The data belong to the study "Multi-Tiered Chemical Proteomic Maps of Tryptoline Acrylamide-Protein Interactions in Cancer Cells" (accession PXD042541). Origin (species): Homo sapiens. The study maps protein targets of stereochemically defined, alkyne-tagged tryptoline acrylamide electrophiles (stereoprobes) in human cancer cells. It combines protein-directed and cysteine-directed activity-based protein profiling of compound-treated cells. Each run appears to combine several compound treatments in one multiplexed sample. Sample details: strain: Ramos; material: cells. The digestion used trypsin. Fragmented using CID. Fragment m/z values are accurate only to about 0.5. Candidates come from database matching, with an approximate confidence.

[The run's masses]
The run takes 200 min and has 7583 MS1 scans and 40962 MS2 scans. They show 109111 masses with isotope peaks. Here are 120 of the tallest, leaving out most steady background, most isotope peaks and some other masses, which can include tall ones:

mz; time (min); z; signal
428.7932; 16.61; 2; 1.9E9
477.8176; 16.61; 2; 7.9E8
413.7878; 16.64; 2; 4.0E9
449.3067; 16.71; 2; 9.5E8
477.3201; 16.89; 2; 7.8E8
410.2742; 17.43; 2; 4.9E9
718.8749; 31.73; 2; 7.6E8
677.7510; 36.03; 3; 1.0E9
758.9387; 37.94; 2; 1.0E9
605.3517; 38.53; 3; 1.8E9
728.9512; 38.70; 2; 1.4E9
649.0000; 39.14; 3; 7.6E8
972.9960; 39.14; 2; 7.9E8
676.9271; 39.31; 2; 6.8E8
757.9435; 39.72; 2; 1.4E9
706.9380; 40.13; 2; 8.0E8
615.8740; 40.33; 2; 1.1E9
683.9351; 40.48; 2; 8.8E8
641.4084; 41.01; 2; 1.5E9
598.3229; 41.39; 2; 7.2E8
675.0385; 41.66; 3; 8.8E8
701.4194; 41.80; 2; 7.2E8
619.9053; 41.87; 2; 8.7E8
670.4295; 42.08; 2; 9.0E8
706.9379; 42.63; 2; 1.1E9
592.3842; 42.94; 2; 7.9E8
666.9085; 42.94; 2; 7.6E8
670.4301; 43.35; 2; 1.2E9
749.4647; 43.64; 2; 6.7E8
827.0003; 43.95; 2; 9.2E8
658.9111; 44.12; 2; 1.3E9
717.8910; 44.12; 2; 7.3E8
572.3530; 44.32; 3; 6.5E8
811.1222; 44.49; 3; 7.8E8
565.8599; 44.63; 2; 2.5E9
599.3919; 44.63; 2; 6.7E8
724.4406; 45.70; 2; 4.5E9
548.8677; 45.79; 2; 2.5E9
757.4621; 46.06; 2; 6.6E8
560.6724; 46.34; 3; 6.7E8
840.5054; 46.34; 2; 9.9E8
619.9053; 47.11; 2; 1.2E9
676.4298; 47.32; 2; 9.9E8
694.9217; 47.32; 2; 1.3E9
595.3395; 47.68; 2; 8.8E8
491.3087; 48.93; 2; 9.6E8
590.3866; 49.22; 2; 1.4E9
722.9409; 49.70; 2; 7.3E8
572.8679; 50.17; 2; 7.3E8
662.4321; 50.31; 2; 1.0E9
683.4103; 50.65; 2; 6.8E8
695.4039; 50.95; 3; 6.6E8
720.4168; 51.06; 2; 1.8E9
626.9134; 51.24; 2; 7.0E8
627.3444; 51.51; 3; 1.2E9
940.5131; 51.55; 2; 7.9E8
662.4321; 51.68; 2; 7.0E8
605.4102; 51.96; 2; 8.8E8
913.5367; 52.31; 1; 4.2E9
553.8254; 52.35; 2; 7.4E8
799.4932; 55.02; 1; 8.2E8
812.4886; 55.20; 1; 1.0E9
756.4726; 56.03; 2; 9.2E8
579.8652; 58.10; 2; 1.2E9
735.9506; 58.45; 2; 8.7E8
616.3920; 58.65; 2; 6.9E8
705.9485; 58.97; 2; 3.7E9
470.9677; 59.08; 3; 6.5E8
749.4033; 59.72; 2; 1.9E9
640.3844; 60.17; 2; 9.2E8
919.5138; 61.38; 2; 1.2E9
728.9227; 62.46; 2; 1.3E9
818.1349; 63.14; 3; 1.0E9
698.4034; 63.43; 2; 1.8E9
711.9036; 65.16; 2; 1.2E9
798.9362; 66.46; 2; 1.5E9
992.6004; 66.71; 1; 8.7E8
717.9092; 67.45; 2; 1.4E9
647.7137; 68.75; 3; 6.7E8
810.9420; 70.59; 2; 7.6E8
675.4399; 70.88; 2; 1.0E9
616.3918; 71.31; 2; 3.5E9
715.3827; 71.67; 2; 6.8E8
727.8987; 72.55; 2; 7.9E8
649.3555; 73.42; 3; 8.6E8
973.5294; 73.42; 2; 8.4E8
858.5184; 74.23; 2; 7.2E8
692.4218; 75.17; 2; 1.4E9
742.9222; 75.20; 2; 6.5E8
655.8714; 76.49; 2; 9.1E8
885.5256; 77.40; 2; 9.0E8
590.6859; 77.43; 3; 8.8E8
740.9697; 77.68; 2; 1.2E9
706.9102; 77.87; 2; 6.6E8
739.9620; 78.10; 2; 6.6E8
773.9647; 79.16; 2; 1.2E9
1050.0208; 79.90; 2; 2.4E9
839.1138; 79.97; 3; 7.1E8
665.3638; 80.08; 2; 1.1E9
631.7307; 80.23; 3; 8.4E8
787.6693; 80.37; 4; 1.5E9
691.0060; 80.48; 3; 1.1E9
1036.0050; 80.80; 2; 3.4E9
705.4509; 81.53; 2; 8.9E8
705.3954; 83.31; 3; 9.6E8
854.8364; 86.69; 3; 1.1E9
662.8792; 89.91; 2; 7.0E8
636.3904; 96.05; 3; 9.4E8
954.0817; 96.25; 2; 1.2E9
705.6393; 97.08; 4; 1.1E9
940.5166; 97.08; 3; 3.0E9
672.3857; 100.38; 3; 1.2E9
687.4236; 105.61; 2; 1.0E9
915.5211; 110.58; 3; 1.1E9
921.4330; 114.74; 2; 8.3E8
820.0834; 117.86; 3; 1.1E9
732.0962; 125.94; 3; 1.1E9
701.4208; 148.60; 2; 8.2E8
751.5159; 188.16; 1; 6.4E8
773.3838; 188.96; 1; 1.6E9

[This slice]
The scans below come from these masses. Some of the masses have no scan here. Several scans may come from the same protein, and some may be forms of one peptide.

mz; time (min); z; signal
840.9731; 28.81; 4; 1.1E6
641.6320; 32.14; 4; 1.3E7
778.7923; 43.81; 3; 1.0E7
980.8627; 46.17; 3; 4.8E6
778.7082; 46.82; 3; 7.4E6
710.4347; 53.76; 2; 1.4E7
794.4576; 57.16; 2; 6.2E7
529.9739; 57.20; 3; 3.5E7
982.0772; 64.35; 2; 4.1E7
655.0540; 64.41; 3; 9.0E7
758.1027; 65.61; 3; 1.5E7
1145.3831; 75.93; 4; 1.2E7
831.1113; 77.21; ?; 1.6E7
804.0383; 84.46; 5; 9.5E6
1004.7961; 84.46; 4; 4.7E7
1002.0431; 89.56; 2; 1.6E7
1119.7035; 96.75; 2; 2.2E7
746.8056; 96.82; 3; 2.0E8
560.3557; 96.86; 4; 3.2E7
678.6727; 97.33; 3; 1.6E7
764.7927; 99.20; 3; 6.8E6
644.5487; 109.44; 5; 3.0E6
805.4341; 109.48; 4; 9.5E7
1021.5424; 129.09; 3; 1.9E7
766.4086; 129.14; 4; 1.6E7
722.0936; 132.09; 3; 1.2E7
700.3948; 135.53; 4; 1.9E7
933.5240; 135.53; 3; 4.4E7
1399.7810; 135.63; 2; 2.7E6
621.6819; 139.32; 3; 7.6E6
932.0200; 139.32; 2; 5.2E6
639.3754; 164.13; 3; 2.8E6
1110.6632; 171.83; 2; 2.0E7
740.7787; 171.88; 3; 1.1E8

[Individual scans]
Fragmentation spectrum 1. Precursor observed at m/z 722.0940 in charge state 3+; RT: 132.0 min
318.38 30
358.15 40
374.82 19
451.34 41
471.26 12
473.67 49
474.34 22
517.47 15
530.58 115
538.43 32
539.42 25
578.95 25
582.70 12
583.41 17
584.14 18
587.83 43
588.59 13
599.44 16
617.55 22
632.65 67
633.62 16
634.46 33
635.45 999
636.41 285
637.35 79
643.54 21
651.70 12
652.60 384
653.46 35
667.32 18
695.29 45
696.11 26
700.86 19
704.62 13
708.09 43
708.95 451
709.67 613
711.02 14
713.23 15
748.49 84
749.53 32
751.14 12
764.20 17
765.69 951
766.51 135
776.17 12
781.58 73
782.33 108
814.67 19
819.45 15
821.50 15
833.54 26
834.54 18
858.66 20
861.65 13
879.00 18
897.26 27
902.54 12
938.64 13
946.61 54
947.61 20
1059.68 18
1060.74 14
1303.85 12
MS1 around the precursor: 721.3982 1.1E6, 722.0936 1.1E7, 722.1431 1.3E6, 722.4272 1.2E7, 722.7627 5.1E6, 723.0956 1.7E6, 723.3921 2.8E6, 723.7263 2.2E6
Suggested sequence: [+304.2071]-C[+57.0215]ATPVIIDEILPSK[+304.2071]
Posterior probability: 99%
Assignments: 635.45 (y3); 765.69 (b11++); 708.95 (b10++); 652.60 (b9++); 636.41 (y3 isotope); 530.58 (b7++); 748.49 (y4); 946.61 (b6); 587.83 (b8++); 451.34 (y1); 749.53 (y4 isotope); 538.43 (y2); 318.38 (y3++); 833.54 (b5); 578.95 (b8-H2O++); 643.54 (b9-H2O++); 947.61 (b6 isotope); 1059.68 (b7); 1060.74 (b7 isotope)

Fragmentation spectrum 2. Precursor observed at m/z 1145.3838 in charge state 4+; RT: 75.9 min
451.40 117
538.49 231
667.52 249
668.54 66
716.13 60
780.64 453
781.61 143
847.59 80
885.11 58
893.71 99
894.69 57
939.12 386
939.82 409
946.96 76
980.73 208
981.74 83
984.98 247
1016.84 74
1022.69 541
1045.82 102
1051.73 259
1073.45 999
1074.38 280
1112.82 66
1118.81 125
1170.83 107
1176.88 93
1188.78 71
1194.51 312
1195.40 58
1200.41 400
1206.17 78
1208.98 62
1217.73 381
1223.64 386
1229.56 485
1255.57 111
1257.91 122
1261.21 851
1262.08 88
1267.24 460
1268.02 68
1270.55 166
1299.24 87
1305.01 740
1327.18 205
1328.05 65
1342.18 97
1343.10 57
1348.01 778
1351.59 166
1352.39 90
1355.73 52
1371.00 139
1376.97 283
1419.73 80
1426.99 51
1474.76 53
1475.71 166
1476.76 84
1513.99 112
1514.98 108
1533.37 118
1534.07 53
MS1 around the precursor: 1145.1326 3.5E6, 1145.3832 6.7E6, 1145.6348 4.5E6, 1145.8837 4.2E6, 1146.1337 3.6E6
Suggested sequence: [+304.2071]-EK[+304.2071]TGQEYK[+304.2071]PGN[+0.9840]PPAEIGQNISSNSSASILESK[+304.2071]
Posterior probability: 60%
Not ruled out: [+304.2071]-EK[+304.2071]TGQEYK[+304.2071]PGNPPAEIGQNISSNSSASILESK[+304.2071] as its M+1 isotope 15%; [+304.2071]-EK[+304.2071]TGQ[+0.9840]EYK[+304.2071]PGNPPAEIGQNISSNSSASILESK[+304.2071] 10%
Assignments, taking the likeliest candidate: 1348.01 (b30+++); 1305.01 (b29+++); 1022.69 (b20+++); 1229.56 (b27+++); 1267.24 (b28+++); 780.64 (y4); 939.82 (a3); 1200.41 (b26+++); 939.12 (b8++); 1051.73 (y7); 667.52 (y3); 984.98 (b19+++); 538.49 (y2); 980.73 (y6); 1327.18 (b16++); 781.61 (y4 isotope); 1118.81 (b23+++); 1533.37 (b20++); 451.40 (y1); 1513.99 (y12); 1514.98 (y12 isotope); 1170.83 (b13++); 1045.82 (y25+++ or b21-H2O+++); 893.71 (y5); 1176.88 (b25+++); 981.74 (y6 isotope); 1206.17 (b14++); 668.54 (y3 isotope); 894.69 (y5 isotope); 1355.73 (b17++)

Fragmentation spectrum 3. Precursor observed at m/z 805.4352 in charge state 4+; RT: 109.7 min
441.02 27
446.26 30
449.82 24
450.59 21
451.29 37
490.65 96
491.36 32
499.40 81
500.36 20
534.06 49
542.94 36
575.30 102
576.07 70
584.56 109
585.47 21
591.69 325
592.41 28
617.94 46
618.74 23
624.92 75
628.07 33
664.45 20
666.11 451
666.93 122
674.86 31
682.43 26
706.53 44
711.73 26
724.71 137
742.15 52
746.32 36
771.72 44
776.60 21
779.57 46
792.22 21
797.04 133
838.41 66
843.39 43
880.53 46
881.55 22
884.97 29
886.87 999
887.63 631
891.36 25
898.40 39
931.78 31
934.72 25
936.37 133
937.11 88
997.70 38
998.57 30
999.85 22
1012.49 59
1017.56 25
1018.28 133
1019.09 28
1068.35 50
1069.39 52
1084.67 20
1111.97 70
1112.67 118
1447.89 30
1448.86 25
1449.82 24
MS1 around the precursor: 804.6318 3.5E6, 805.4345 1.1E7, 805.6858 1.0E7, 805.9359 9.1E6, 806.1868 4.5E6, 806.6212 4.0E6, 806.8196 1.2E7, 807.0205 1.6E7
Suggested sequence: [+304.2071]-TFDETVSTYVPLAQQVEDFHK[+304.2071]R
Posterior probability: 99%
Assignments: 886.87 (y12++); 591.69 (y12+++); 724.71 (b10++); 936.37 (y13++); 499.40 (b6++); 1068.35 (y15++); 880.53 (b5-H2O); 898.40 (b5); 997.70 (b6); 998.57 (b6 isotope); 1447.89 (b10); 1448.86 (b10 isotope); 1017.56 (y14++); 881.55 (b5-H2O isotope); 1084.67 (b7)

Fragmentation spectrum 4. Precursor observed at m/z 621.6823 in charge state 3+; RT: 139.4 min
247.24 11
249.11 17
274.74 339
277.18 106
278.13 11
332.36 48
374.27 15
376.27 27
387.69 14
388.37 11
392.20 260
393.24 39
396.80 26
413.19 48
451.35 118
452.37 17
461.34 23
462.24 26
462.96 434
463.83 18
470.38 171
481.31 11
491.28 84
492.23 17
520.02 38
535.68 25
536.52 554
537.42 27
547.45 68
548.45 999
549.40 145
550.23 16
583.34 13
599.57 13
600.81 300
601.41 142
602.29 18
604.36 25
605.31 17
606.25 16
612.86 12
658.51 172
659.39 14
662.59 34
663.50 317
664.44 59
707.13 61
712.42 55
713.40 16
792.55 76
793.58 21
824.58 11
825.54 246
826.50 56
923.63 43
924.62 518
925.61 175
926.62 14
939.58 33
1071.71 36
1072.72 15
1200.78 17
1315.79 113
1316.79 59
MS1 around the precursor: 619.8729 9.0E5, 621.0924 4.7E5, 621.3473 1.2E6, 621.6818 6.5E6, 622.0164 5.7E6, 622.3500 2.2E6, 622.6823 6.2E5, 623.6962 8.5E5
Suggested sequence: [+304.2071]-MFEIVFEDPK[+304.2071]
Posterior probability: 99%
Assignments: 548.45 (y2); 536.52 (b6++); 924.62 (b5); 462.96 (b5++); 274.74 (y2++); 663.50 (y3); 600.81 (b7++); 825.54 (b4); 925.61 (b5 isotope); 658.51 (b8++); 470.38 (y5++); 549.40 (y2 isotope); 451.35 (y1); 1315.79 (b8); 792.55 (y4); 707.13 (b9++); 664.44 (y3 isotope); 1316.79 (b8 isotope); 826.50 (b4 isotope); 712.42 (b3); 332.36 (y3++); 520.02 (y6++); 1071.71 (b6); 939.58 (y5); 396.80 (y4++); 461.34 (y5-H2O++); 793.58 (y4 isotope); 452.37 (y1 isotope); 713.40 (b3 isotope); 1072.72 (b6 isotope)

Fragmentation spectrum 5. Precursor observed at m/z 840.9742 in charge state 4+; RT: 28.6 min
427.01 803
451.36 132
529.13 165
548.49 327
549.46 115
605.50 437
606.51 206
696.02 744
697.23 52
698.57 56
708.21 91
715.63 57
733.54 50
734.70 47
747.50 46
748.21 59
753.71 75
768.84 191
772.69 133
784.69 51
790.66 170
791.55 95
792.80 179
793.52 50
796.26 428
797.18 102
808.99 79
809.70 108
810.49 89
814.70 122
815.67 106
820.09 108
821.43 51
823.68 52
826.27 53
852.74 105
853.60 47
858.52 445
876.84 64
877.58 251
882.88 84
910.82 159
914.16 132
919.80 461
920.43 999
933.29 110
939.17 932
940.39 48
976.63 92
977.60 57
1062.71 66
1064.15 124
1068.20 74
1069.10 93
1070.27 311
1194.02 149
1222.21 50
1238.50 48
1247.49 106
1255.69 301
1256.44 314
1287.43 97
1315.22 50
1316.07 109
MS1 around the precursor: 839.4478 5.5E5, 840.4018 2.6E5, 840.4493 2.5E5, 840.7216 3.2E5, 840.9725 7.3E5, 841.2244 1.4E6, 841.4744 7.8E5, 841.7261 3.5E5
Suggested sequence: [+304.2071]-K[+304.2071]DPSK[+304.2071]N[+0.9840]QGGGLSSSGAGEGQGPK[+304.2071]
Posterior probability: 65%
Not ruled out: [+304.2071]-K[+304.2071]DPSK[+304.2071]NQ[+0.9840]GGGLSSSGAGEGQGPK[+304.2071] 15%; [+304.2071]-K[+304.2071]DPSK[+304.2071]NQGGGLSSSGAGEGQGPK[+304.2071] as its M+1 isotope 5%
Assignments, taking the likeliest candidate: 427.01 (b2++); 919.80 (y6 or b20+++); 605.50 (y3); 548.49 (y2); 606.51 (y3 isotope); 768.84 (y14++); 792.80 (b6++); 790.66 (y5); 451.36 (y1); 549.46 (y2 isotope); 852.74 (b2); 791.55 (y5 isotope); 976.63 (y7); 715.63 (y4-H2O); 977.60 (y7 isotope); 733.54 (y4); 853.60 (b2 isotope)

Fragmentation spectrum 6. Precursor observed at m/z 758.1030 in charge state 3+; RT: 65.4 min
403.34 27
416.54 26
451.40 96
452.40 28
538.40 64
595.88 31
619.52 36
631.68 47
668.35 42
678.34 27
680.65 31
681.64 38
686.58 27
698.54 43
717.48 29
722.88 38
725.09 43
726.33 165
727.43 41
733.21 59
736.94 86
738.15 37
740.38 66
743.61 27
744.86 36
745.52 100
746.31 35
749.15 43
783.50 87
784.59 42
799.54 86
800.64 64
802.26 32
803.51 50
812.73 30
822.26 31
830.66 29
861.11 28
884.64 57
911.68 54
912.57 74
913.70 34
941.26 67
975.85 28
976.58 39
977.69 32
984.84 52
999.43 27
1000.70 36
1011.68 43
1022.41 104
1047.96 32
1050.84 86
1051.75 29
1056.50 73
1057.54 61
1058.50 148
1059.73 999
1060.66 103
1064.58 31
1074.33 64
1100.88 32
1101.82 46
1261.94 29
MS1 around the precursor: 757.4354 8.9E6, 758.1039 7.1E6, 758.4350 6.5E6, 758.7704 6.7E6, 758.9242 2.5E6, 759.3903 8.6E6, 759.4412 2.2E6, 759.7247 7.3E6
Suggested sequence: [+304.2071]-SLYDEVAAQGEVVRK[+304.2071]
Posterior probability: 99%
Assignments: 745.52 (y11++); 451.40 (y1); 783.50 (b4); 912.57 (b5); 941.26 (y14++); 911.68 (b14++); 631.68 (y9++); 1011.68 (b6); 784.59 (b4 isotope); 668.35 (b3); 913.70 (b5 isotope); 595.88 (y8++); 1261.94 (y9); 452.40 (y1 isotope)

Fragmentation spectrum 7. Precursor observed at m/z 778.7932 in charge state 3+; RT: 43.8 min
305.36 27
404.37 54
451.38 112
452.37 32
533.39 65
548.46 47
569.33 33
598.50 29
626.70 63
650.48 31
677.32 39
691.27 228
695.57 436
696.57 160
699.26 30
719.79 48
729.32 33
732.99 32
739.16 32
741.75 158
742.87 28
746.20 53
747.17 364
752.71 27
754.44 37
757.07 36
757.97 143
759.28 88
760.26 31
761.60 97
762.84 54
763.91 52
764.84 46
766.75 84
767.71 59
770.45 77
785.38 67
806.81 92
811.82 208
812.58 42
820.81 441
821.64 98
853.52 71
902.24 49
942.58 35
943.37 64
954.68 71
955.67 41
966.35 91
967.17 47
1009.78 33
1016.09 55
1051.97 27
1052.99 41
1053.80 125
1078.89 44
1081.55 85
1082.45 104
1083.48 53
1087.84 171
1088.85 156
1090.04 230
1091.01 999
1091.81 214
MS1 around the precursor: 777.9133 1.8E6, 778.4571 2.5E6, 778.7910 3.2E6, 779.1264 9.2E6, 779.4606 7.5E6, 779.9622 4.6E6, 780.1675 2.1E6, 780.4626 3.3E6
Suggested sequence: [+304.2071]-VEATK[+304.2071]NETSAPFK[+304.2071]
Posterior probability: 99%
Assignments: 820.81 (b10++); 695.57 (y3); 691.27 (b7++); 811.82 (b10-H2O++); 696.57 (y3 isotope); 741.75 (b8++); 451.38 (y1); 806.81 (y9-H2O++); 966.35 (y12++); 766.75 (y4); 954.68 (y6); 853.52 (y5); 533.39 (b2); 626.70 (b6++); 404.37 (b1); 955.67 (y6 isotope); 942.58 (b12++); 452.37 (y1 isotope); 598.50 (y2)

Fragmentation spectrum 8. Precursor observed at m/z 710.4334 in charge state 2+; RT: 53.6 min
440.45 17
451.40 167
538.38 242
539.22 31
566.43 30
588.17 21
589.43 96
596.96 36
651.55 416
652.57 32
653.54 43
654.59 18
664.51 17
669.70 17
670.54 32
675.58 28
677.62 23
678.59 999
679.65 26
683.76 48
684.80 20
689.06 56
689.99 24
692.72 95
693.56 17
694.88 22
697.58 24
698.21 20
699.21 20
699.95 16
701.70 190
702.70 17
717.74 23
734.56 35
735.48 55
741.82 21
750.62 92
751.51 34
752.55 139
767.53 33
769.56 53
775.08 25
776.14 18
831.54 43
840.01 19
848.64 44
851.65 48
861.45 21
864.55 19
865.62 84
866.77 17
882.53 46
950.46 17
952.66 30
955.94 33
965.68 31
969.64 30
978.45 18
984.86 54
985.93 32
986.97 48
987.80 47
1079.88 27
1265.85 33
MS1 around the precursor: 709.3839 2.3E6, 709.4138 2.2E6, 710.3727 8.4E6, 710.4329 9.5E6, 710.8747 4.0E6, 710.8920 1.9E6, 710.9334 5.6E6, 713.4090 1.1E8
Suggested sequence: LNLNNTVLSK[+304.2071]
Posterior probability: 99%
Assignments: 651.55 (y3); 538.38 (y2); 701.70 (parent-H2O++); 451.40 (y1); 752.55 (b7-NH3); 750.62 (y4); 865.62 (b8-NH3); 769.56 (b7); 851.65 (y5); 882.53 (b8); 596.96 (y8++); 670.54 (b6); 539.22 (y2 isotope); 965.68 (y6); 969.64 (b9); 952.66 (b9-NH3); 864.55 (b8-H2O); 866.77 (b8-NH3 isotope)

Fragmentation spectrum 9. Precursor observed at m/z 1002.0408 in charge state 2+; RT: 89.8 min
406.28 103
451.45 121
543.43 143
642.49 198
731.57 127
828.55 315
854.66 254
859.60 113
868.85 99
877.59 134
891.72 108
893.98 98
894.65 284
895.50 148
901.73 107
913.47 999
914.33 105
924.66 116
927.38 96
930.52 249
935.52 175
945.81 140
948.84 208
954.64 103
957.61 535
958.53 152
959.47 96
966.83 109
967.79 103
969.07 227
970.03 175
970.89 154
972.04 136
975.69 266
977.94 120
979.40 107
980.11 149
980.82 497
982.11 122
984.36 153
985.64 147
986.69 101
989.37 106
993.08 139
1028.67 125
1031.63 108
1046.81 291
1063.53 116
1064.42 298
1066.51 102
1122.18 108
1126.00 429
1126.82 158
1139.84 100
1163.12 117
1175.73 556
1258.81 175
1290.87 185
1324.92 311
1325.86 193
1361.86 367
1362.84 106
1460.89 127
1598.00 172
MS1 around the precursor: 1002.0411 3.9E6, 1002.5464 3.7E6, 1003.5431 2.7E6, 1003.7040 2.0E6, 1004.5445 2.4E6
Suggested sequence: [+304.2071]-THVADFAPEVAWVTR
Posterior probability: 99%
Assignments: 1175.73 (y10); 957.61 (y8); 1361.86 (y12); 828.55 (b5); 1046.81 (b7); 975.69 (b6); 642.49 (b3); 1290.87 (y11); 1598.00 (y14); 958.53 (y8 isotope); 543.43 (b2); 993.08 (parent-H2O++); 1460.89 (y13); 731.57 (y6); 1028.67 (y9); 1362.84 (y12 isotope); 406.28 (b1)

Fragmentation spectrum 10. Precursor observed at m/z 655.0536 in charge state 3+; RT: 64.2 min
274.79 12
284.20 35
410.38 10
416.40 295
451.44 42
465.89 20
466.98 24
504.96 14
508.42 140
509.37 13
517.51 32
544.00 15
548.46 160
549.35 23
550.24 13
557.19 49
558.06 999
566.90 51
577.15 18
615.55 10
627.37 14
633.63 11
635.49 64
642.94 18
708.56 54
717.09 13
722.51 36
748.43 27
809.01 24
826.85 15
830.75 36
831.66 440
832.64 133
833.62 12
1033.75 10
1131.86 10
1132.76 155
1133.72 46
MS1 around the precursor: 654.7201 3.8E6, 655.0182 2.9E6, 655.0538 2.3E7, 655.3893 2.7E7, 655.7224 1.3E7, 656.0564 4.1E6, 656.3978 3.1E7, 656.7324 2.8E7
Suggested sequence: [+304.2071]-SSDQPLTVPVSPK[+304.2071]
Posterior probability: 99%
Assignments: 558.06 (b8-H2O++); 831.66 (y5); 416.40 (y5++); 548.46 (y2); 1132.76 (b8); 508.42 (b7-H2O++); 832.64 (y5 isotope); 635.49 (y3); 708.56 (b11++); 566.90 (b8++); 1133.72 (b8 isotope); 722.51 (b4); 517.51 (b7++); 466.98 (b6++); 549.35 (y2 isotope)

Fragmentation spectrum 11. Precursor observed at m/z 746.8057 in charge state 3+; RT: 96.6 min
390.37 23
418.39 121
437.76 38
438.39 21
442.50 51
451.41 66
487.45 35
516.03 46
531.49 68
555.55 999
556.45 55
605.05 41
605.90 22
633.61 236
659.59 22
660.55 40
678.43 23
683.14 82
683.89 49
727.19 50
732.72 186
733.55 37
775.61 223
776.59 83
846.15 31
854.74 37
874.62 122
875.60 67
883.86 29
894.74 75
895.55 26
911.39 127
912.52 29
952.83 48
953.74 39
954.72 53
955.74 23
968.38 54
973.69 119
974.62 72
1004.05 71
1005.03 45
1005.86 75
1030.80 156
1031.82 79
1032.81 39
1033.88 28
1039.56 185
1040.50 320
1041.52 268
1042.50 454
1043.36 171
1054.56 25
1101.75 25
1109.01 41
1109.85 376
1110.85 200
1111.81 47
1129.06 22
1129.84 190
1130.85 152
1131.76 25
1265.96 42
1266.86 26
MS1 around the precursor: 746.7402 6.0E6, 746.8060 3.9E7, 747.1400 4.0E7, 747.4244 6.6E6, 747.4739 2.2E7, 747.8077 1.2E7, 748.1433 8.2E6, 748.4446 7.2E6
Suggested sequence: [+304.2071]-ILEDVVGVPEK[+304.2071]K[+304.2071]
Posterior probability: 99%
Assignments: 555.55 (y4++); 1109.85 (y4); 633.61 (y6++); 775.61 (b4); 1110.85 (y4 isotope); 1129.84 (b8); 732.72 (y8++); 1030.80 (b7); 1130.85 (b8 isotope); 911.39 (y11++); 874.62 (b5); 418.39 (b1); 973.69 (b6); 776.59 (b4 isotope); 683.14 (y7++); 1031.82 (b7 isotope); 894.74 (b11++); 974.62 (b6 isotope); 531.49 (b2); 875.60 (b5 isotope); 451.41 (y1); 516.03 (b7++); 1265.96 (y6); 660.55 (b3); 854.74 (y10++); 487.45 (b6++); 883.86 (y2); 1266.86 (y6 isotope); 390.37 (a1)

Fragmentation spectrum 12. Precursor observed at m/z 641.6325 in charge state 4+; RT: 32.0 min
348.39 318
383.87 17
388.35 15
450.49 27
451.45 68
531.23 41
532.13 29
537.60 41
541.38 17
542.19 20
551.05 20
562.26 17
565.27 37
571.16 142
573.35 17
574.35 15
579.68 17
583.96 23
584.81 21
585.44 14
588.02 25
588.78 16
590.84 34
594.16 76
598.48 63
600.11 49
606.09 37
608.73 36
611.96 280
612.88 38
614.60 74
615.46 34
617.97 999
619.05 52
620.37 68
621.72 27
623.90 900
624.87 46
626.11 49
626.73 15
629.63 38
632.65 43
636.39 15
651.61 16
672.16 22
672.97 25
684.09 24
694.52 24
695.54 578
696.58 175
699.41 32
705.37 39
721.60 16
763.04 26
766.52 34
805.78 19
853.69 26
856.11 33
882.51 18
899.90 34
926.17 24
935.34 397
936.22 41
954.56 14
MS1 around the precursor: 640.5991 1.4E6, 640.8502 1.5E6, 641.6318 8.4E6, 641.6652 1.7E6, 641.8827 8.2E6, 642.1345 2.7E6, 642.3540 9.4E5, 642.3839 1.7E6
Compared with scan 7, the neutral mass is about 229.14 Da heavier. The peaks in common include that scan's y1, y2, y3, y4 and y5. Shifted by that mass, divided by the ion's charge: scan 7's b8++ to 856.11 (b10++ here), b10++ to 935.34 (b12++ here).
Suggested sequence: TK[+304.2071]VEATK[+304.2071]NETSAPFK[+304.2071]
Posterior probability: 99%
Assignments: 623.90 (b12+++); 695.54 (y3); 935.34 (b12++); 348.39 (y3++); 696.58 (y3 isotope); 571.16 (b10+++); 451.45 (y1); 598.48 (y2); 766.52 (y4); 856.11 (b10++); 853.69 (y5); 684.09 (b7++)

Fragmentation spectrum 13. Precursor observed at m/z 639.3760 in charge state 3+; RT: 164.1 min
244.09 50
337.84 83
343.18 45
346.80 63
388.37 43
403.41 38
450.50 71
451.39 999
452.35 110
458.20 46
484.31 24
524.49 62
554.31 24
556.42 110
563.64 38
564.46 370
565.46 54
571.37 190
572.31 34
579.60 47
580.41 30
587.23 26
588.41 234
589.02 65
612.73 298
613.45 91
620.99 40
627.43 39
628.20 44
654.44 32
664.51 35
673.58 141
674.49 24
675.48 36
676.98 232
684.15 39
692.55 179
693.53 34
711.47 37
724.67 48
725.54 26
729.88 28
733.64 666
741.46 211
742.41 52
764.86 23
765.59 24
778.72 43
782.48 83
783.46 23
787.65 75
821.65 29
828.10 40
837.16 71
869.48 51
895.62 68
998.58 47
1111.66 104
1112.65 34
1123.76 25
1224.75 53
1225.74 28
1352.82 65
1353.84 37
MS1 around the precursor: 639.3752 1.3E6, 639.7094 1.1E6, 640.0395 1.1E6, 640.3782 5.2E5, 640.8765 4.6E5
Suggested sequence: DQVDIAVQELLQLK[+304.2071]
Posterior probability: 99%
Assignments: 451.39 (y1); 733.64 (b13++); 564.46 (y2); 612.73 (b11++); 588.41 (y7++); 676.98 (b12++); 741.46 (b7); 571.37 (b5); 692.55 (y3); 673.58 (y9++); 556.42 (b10++); 452.35 (y1 isotope); 1111.66 (b10); 837.16 (y12++); 1352.82 (b12); 346.80 (y3++); 524.49 (y6++); 565.46 (y2 isotope); 1224.75 (b11); 742.41 (b7 isotope); 869.48 (b8); 244.09 (b2); 998.58 (b9); 458.20 (b4); 343.18 (b3); 403.41 (y4++); 1353.84 (b12 isotope); 675.48 (y3-NH3); 693.53 (y3 isotope); 1112.65 (b10 isotope); 572.31 (b5 isotope); 1225.74 (b11 isotope); 554.31 (b5-NH3)

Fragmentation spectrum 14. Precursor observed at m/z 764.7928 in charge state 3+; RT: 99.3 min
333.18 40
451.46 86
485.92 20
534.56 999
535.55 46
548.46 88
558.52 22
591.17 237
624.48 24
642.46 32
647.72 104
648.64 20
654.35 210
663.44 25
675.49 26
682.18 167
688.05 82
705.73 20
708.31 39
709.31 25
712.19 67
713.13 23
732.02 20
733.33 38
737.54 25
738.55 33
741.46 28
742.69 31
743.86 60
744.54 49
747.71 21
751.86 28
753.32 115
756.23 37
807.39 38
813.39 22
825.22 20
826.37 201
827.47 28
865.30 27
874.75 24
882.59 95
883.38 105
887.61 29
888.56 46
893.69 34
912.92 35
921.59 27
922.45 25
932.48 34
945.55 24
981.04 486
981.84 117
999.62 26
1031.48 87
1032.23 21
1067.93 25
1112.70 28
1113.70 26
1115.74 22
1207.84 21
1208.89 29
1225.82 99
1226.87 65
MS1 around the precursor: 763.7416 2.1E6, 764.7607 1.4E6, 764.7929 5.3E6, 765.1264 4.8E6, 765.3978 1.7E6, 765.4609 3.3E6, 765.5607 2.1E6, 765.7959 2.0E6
Suggested sequence: C[+57.0215]ATPVIIDEILPSK[+304.2071]K[+304.2071]
Posterior probability: 99%
Assignments: 534.56 (y4++); 981.04 (y12++); 591.17 (y5++); 654.35 (y12+++); 826.37 (y9++); 682.18 (y13-H2O+++ or y13-NH3+++); 647.72 (y6++); 1225.82 (b11); 882.59 (y10++); 1031.48 (y13++); 451.46 (y1); 688.05 (y13+++); 712.19 (y7++); 1226.87 (b11 isotope); 333.18 (b3); 642.46 (b6); 1112.70 (b10); 921.59 (b14++); 999.62 (b9); 1067.93 (y4); 624.48 (b6-H2O)

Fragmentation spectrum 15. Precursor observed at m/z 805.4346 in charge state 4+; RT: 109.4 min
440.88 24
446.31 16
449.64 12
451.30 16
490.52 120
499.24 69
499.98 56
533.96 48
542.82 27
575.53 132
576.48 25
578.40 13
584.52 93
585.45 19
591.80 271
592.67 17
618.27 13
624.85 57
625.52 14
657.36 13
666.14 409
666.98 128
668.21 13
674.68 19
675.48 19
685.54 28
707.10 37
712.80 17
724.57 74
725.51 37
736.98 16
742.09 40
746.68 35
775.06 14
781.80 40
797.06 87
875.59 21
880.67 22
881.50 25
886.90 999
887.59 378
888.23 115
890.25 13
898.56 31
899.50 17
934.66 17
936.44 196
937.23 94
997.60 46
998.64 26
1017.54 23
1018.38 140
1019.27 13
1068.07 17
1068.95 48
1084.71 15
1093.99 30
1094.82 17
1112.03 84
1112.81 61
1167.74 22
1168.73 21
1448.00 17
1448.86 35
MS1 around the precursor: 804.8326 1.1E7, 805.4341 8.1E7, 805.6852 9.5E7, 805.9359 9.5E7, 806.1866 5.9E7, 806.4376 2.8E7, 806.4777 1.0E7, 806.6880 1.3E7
Same precursor as scan 3 and at about the same time. The peaks in common include that scan's b5, b6, y12++, y12+++, y13++ and y14++.
Suggested sequence: [+304.2071]-TFDETVSTYVPLAQQVEDFHK[+304.2071]R
Posterior probability: 99%
Assignments: 886.90 (y12++); 591.80 (y12+++); 936.44 (y13++); 1112.03 (y16++); 997.60 (b6); 898.56 (b5); 998.64 (b6 isotope); 1017.54 (y14++); 899.50 (b5 isotope)

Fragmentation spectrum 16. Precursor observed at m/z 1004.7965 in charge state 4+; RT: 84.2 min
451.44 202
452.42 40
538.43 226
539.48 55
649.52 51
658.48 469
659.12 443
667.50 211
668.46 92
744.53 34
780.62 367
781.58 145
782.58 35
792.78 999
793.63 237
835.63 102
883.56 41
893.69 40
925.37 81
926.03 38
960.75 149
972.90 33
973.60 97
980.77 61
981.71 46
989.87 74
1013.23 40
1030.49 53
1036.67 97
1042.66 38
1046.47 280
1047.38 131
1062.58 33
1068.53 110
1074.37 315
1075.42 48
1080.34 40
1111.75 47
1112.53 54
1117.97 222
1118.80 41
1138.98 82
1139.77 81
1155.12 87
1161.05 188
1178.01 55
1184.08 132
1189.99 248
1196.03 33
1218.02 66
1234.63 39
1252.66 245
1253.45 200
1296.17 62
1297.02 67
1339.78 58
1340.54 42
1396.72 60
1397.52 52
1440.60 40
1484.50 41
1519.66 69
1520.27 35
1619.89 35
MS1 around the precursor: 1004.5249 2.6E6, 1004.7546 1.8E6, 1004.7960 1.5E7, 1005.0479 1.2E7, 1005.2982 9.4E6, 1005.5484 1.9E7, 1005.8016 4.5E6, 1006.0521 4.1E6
Suggested sequence: [+304.2071]-TGQEYK[+304.2071]PGNPPAEIGQNISSNSSASILESK[+304.2071]
Posterior probability: 99%
Assignments: 792.78 (b9++); 658.48 (b6++); 780.62 (y4); 1074.37 (b15++); 1046.47 (b14++); 1252.66 (b18++); 538.43 (y2); 667.50 (y3); 451.44 (y1); 781.58 (y4 isotope); 668.46 (y3 isotope); 1138.98 (b16++ or y8); 925.37 (b12++); 980.77 (y6); 1339.78 (y10); 539.48 (y2 isotope); 649.52 (y3-H2O); 981.71 (y6 isotope); 883.56 (b5); 452.42 (y1 isotope); 893.69 (y5); 1196.03 (b17++)

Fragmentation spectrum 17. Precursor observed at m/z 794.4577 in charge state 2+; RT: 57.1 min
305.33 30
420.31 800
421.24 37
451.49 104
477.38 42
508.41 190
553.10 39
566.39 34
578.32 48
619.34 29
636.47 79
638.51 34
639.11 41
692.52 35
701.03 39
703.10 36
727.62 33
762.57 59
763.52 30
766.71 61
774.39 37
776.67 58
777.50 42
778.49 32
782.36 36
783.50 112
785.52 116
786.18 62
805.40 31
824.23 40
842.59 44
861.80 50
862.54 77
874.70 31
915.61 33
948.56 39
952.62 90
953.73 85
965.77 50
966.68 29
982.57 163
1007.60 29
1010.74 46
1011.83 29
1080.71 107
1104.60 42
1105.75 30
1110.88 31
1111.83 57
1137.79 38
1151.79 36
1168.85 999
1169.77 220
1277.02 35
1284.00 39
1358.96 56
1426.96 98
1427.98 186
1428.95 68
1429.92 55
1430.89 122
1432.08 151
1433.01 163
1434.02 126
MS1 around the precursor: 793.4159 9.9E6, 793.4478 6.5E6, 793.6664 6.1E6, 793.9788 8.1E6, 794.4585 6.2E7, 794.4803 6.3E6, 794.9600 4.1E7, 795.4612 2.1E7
Suggested sequence: [+304.2071]-N[+0.9840]GTGGLFQGK[+304.2071]
Posterior probability: 99%
Assignments: 1168.85 (y9); 420.31 (b1); 1169.77 (y9 isotope); 508.41 (y2); 785.52 (parent-H2O++); 783.50 (y4); 1080.71 (b8); 451.49 (y1); 952.62 (b7); 636.47 (y3); 766.71 (y4-NH3); 1111.83 (y8); 578.32 (b3); 1010.74 (y7); 477.38 (b2); 1137.79 (b9); 421.24 (b1 isotope); 1151.79 (y9-NH3); 692.52 (b5); 805.40 (b6); 1011.83 (y7 isotope)

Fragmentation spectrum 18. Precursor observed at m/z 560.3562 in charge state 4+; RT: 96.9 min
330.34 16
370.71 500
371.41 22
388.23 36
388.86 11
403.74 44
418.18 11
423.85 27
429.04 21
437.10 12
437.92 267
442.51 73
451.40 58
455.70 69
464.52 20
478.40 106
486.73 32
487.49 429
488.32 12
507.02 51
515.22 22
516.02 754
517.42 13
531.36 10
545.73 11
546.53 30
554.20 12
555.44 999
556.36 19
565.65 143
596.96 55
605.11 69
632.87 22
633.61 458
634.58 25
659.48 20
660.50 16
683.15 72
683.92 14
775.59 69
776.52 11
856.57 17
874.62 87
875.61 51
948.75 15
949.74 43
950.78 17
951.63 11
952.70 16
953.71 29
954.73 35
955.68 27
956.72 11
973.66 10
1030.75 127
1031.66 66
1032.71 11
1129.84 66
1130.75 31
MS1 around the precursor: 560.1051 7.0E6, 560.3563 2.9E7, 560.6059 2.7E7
The same neutral mass as scan 11, at another charge and at about the same time. Shared peaks include scan 11's b6++, b7, b7++, b8, y1, y4++, y6++ and y7++.
Suggested sequence: [+304.2071]-ILEDVVGVPEK[+304.2071]K[+304.2071]
Posterior probability: 99%
Assignments: 555.44 (y4++); 516.02 (b7++); 633.61 (y6++); 487.49 (b6++); 437.92 (b5++); 565.65 (b8++); 1030.75 (b7); 478.40 (b6-H2O++); 874.62 (b5); 442.51 (y2++); 683.15 (y7++); 775.59 (b4); 1031.66 (b7 isotope); 1129.84 (b8); 451.40 (y1); 875.61 (b5 isotope); 1130.75 (b8 isotope); 776.52 (b4 isotope); 973.66 (b6)

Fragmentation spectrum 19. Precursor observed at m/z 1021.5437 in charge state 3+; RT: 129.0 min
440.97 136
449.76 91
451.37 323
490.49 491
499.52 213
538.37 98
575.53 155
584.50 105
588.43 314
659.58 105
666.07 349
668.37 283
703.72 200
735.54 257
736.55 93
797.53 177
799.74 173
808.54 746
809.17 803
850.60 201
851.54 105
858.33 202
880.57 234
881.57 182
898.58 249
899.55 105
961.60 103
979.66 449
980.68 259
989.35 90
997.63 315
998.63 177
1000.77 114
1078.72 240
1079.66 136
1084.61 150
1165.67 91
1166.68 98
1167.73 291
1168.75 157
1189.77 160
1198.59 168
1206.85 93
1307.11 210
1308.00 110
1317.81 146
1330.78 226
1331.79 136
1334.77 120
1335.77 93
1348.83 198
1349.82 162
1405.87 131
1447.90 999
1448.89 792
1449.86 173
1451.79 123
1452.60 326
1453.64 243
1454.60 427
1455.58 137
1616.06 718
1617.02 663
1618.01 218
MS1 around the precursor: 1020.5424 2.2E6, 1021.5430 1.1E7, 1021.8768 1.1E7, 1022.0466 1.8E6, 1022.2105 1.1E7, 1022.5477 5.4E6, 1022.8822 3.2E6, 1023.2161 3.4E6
Against scan 15, this peptide measures about 156.10 Da lighter. Recurring here: scan 15's b5 and b6. Moved by the same mass, divided by the ion's charge: scan 15's y12++ to 808.54 (y11++ here), y13++ to 858.33 (y12++ here).
Suggested sequence: [+304.2071]-TFDETVSTYVPLAQQVEDFHK[+304.2071]
Posterior probability: 99%
Assignments: 1447.90 (b10); 1448.89 (b10 isotope); 808.54 (y11++); 1616.06 (y11); 1617.02 (y11 isotope); 490.49 (y5++); 979.66 (y5); 451.37 (y1); 997.63 (b6); 588.43 (y2); 1167.73 (b8-H2O); 668.37 (b3); 980.68 (y5 isotope); 735.54 (y3); 898.58 (b5); 1078.72 (y6); 880.57 (b5-H2O); 1330.78 (b9-H2O); 499.52 (b6++); 858.33 (y12++); 850.60 (y4); 703.72 (y9++); 1348.83 (b9); 797.53 (b4); 998.63 (b6 isotope); 1198.59 (y18++); 1349.82 (b9 isotope); 1168.75 (b8-H2O isotope); 1084.61 (b7); 1317.81 (y8-NH3); 1331.79 (b9-H2O isotope); 1079.66 (y6 isotope); 1405.87 (y9); 1334.77 (y8); 851.54 (y4 isotope); 899.55 (b5 isotope); 961.60 (y5-H2O); 1206.85 (y7); 1335.77 (y8 isotope); 736.55 (y3 isotope)

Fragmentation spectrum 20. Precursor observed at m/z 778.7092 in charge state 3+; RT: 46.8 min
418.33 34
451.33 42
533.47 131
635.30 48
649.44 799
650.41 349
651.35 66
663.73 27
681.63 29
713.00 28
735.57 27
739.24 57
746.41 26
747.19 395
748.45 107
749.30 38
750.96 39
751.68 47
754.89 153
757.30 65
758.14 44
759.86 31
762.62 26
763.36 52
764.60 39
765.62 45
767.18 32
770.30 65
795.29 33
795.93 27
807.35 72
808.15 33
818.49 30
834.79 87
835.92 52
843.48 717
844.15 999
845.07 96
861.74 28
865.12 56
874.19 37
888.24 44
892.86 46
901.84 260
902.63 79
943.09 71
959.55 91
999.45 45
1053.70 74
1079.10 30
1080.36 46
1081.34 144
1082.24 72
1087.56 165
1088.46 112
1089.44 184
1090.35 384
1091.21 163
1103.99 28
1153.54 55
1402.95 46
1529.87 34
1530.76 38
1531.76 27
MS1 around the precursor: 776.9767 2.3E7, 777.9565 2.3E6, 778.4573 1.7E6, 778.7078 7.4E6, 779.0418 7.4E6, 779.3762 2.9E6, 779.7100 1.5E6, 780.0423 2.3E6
Suggested sequence: [+304.2071]-IDMSSNNGC[+57.0215]MRDPTLYR
Posterior probability: 95%
Assignments: 649.44 (y5); 843.48 (b12++); 650.41 (y5 isotope); 901.84 (y15++); 533.47 (b2); 834.79 (b12-H2O++ or b12-NH3++); 451.33 (y3); 418.33 (b1); 746.41 (y6-H2O)

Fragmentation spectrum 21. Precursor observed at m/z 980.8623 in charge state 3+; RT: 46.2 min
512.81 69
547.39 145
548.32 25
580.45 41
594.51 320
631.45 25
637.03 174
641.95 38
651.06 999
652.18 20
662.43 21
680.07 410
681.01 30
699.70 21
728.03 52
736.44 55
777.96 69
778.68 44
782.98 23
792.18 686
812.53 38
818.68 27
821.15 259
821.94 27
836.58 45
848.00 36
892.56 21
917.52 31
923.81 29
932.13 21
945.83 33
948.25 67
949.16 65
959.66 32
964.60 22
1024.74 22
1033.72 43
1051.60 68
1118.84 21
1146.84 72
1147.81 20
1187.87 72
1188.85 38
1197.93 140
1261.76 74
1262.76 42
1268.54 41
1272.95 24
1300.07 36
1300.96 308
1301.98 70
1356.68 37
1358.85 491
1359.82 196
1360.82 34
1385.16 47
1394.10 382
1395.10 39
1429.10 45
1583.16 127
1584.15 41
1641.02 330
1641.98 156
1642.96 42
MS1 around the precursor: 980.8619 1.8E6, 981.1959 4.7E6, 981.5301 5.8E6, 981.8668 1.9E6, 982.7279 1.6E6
Suggested sequence: [+304.2071]-TGK[+304.2071]EYIPGQPPLSQSSDSSPTR
Posterior probability: 99%
Assignments: 651.06 (b6++); 792.18 (b9++); 1358.85 (y13); 680.07 (y13++); 1641.02 (y16); 594.51 (b5++); 1300.96 (b6); 821.15 (y16++); 1359.82 (y13 isotope); 1641.98 (y16 isotope); 547.39 (y5); 1197.93 (b17++); 1583.16 (b9); 1261.76 (y12); 1187.87 (b5); 1301.98 (b6 isotope); 1051.60 (y10); 836.58 (y8); 1033.72 (y10-H2O); 1262.76 (y12 isotope); 1584.15 (b9 isotope); 1268.54 (y21++); 945.83 (b12++); 548.32 (y5 isotope); 631.45 (y12++); 1272.95 (a6); 1024.74 (b4); 964.60 (y9); 699.70 (b7++); 662.43 (y6)

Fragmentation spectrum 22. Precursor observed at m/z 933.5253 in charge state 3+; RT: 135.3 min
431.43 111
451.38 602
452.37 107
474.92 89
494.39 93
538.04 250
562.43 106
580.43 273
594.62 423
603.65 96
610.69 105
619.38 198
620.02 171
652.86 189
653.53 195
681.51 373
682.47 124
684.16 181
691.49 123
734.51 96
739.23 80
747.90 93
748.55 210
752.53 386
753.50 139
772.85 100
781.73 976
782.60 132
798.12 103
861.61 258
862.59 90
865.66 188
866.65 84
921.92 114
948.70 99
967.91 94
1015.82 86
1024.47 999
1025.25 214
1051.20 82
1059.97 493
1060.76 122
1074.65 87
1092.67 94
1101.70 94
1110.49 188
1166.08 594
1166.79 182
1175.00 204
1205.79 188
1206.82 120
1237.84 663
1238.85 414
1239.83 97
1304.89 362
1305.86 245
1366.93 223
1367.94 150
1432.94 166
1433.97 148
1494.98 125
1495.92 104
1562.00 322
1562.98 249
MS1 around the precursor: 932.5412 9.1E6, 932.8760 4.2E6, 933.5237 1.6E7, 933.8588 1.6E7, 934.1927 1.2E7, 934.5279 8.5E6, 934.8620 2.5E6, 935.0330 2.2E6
Suggested sequence: [+304.2071]-SVAEGLSGSLVQEPFQLATEK[+304.2071]
Posterior probability: 99%
Assignments: 1024.47 (b17++); 781.73 (b13++); 1237.84 (y8); 451.38 (y1); 1059.97 (b18++); 594.62 (b10-H2O++); 1238.85 (y8 isotope); 752.53 (y4); 681.51 (y3); 1304.89 (b11); 1562.00 (b13); 580.43 (y2); 861.61 (b6); 1562.98 (b13 isotope); 1305.86 (b11 isotope); 1366.93 (y9); 748.55 (b5); 1175.00 (b20++); 652.86 (b11++); 1205.79 (b10); 1110.49 (b19++ or y18-H2O++); 865.66 (y5); 684.16 (y9++); 1432.94 (b12); 1367.94 (y9 isotope); 1433.97 (b12 isotope); 753.50 (y4 isotope); 1494.98 (y10); 682.47 (y3 isotope); 691.49 (b4); 1206.82 (b10 isotope); 452.37 (y1 isotope); 562.43 (b3); 1495.92 (y10 isotope); 948.70 (b7); 603.65 (b10++); 734.51 (y4-H2O); 1092.67 (b9); 967.91 (b16++); 747.90 (y10++); 862.59 (b6 isotope); 1074.65 (b9-H2O); 866.65 (y5 isotope)

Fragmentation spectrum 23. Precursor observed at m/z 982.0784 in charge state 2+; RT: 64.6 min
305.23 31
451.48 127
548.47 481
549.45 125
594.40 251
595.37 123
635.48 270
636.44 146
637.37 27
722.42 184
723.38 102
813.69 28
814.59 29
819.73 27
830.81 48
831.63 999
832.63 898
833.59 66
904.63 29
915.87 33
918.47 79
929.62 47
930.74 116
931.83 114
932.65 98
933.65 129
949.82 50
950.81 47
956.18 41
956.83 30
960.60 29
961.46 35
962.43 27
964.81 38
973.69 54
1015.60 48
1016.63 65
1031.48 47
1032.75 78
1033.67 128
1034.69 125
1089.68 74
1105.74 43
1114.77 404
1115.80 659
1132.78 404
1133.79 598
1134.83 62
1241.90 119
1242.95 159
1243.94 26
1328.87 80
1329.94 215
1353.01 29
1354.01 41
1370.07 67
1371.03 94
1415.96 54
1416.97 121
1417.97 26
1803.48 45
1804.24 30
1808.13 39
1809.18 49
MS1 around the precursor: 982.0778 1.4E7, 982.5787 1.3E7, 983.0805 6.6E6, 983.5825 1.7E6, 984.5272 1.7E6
Same neutral mass as scan 10, at another charge and at about the same time. Shared peaks include that scan's b4, b8, y2, y3 and y5.
Suggested sequence: [+304.2071]-SSDQPLTVPVSPK[+304.2071]
Posterior probability: 99%
Assignments: 831.63 (y5); 548.47 (y2); 1114.77 (b8-H2O); 1132.78 (b8); 635.48 (y3); 594.40 (b3); 722.42 (b4); 636.44 (y3 isotope); 1033.67 (b7); 451.48 (y1); 549.45 (y2 isotope); 595.37 (b3 isotope); 1241.90 (y9); 930.74 (y6); 723.38 (b4 isotope); 932.65 (b6); 1328.87 (b10); 1370.07 (y10); 1016.63 (b7-NH3); 1415.96 (b11); 1015.60 (b7-H2O); 904.63 (a6); 1353.01 (y10-NH3); 814.59 (y5-NH3); 813.69 (y5-H2O)

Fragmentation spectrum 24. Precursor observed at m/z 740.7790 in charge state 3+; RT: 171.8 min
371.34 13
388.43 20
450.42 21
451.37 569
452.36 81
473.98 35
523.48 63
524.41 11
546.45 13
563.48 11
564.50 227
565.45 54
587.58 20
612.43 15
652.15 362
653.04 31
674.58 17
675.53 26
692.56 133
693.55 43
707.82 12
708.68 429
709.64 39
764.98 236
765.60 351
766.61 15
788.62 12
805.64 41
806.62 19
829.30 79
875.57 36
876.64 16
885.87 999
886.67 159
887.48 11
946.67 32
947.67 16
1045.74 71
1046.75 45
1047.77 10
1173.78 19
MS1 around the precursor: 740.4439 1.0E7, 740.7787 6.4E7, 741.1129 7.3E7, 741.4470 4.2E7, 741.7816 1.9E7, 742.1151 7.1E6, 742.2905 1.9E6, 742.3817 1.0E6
Compared with scan 13, this peptide measures about 304.21 Da heavier. Shared peaks include scan 13's y1, y2 and y3. Shifted by that mass, divided by the ion's charge: that scan's b5 to 875.57, b7 to 1045.74, b10++ to 708.68, b11++ to 764.98, b12++ to 829.30.
Suggested sequence: [+304.2071]-DQVDIAVQELLQLK[+304.2071]
Posterior probability: 99%
Assignments: 885.87 (b13++); 451.37 (y1); 708.68 (b10++); 652.15 (b9++); 764.98 (b11++); 564.50 (y2); 692.56 (y3); 452.36 (y1 isotope); 829.30 (b12++); 1045.74 (b7); 523.48 (b7++); 565.45 (y2 isotope); 1046.75 (b7 isotope); 693.55 (y3 isotope); 805.64 (y4); 875.57 (b5); 473.98 (b6++); 946.67 (b6); 675.53 (y3-NH3); 806.62 (y4 isotope); 876.64 (b5 isotope); 947.67 (b6 isotope)

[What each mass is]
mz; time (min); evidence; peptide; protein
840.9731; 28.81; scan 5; [+304.2071]-K[+304.2071]DPSK[+304.2071]N[+0.9840]QGGGLSSSGAGEGQGPK[+304.2071] (modification uncertain); EPRS1
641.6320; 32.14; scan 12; TK[+304.2071]VEATK[+304.2071]NETSAPFK[+304.2071]; EPRS1
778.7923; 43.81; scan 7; [+304.2071]-VEATK[+304.2071]NETSAPFK[+304.2071]; EPRS1
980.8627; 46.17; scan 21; [+304.2071]-TGK[+304.2071]EYIPGQPPLSQSSDSSPTR; EPRS1
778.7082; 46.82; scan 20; [+304.2071]-IDMSSNNGC[+57.0215]MRDPTLYR; EPRS1
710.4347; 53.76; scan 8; LNLNNTVLSK[+304.2071]; EPRS1
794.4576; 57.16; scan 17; [+304.2071]-N[+0.9840]GTGGLFQGK[+304.2071]; TPX2
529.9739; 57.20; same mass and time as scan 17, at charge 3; [+304.2071]-N[+0.9840]GTGGLFQGK[+304.2071]; TPX2
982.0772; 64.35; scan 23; [+304.2071]-SSDQPLTVPVSPK[+304.2071]; TPX2
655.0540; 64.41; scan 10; [+304.2071]-SSDQPLTVPVSPK[+304.2071]; TPX2
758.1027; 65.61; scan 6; [+304.2071]-SLYDEVAAQGEVVRK[+304.2071]; EPRS1
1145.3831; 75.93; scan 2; [+304.2071]-EK[+304.2071]TGQEYK[+304.2071]PGN[+0.9840]PPAEIGQNISSNSSASILESK[+304.2071] (modification uncertain); EPRS1
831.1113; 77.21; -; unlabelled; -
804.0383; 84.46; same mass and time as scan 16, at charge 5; [+304.2071]-TGQEYK[+304.2071]PGNPPAEIGQNISSNSSASILESK[+304.2071]; EPRS1
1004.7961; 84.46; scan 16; [+304.2071]-TGQEYK[+304.2071]PGNPPAEIGQNISSNSSASILESK[+304.2071]; EPRS1
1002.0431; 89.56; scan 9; [+304.2071]-THVADFAPEVAWVTR; EPRS1
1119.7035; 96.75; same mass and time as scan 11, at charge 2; [+304.2071]-ILEDVVGVPEK[+304.2071]K[+304.2071]; TPX2
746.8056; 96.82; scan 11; [+304.2071]-ILEDVVGVPEK[+304.2071]K[+304.2071]; TPX2
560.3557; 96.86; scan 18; [+304.2071]-ILEDVVGVPEK[+304.2071]K[+304.2071]; TPX2
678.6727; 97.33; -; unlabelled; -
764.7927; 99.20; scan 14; C[+57.0215]ATPVIIDEILPSK[+304.2071]K[+304.2071]; TPX2
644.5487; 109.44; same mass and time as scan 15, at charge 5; [+304.2071]-TFDETVSTYVPLAQQVEDFHK[+304.2071]R; TPX2
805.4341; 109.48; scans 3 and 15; [+304.2071]-TFDETVSTYVPLAQQVEDFHK[+304.2071]R; TPX2
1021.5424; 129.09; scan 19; [+304.2071]-TFDETVSTYVPLAQQVEDFHK[+304.2071]; TPX2
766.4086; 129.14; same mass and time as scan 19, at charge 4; [+304.2071]-TFDETVSTYVPLAQQVEDFHK[+304.2071]; TPX2
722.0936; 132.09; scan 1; [+304.2071]-C[+57.0215]ATPVIIDEILPSK[+304.2071]; TPX2
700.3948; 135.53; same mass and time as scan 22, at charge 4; [+304.2071]-SVAEGLSGSLVQEPFQLATEK[+304.2071]; TPX2
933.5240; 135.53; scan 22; [+304.2071]-SVAEGLSGSLVQEPFQLATEK[+304.2071]; TPX2
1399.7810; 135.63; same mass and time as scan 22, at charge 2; [+304.2071]-SVAEGLSGSLVQEPFQLATEK[+304.2071]; TPX2
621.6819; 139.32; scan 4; [+304.2071]-MFEIVFEDPK[+304.2071]; EPRS1
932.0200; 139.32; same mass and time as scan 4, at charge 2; [+304.2071]-MFEIVFEDPK[+304.2071]; EPRS1
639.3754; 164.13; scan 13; DQVDIAVQELLQLK[+304.2071]; EPRS1
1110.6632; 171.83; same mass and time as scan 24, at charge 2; [+304.2071]-DQVDIAVQELLQLK[+304.2071]; EPRS1
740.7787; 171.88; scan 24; [+304.2071]-DQVDIAVQELLQLK[+304.2071]; EPRS1

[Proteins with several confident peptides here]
- Scans 1, 3, 10, 11, 14, 15, 17, 18, 19, 22 and 23: 8 peptides of Targeting protein for Xklp2 (TPX2, Q9ULW0). These scans cover residues 49-58, 145-159, 316-337, 466-477, 646-666 and 728-740 of its 747 residues.
- Scans 2, 4, 5, 6, 7, 8, 9, 12, 13, 16, 20, 21 and 24: 12 peptides of Bifunctional glutamate/proline--tRNA ligase (EPRS1, P07814). These scans cover residues 342-358, 426-435, 719-733, 793-839, 868-889, 926-939, 987-1009, 1092-1106 and 1251-1260 of its 1512 residues.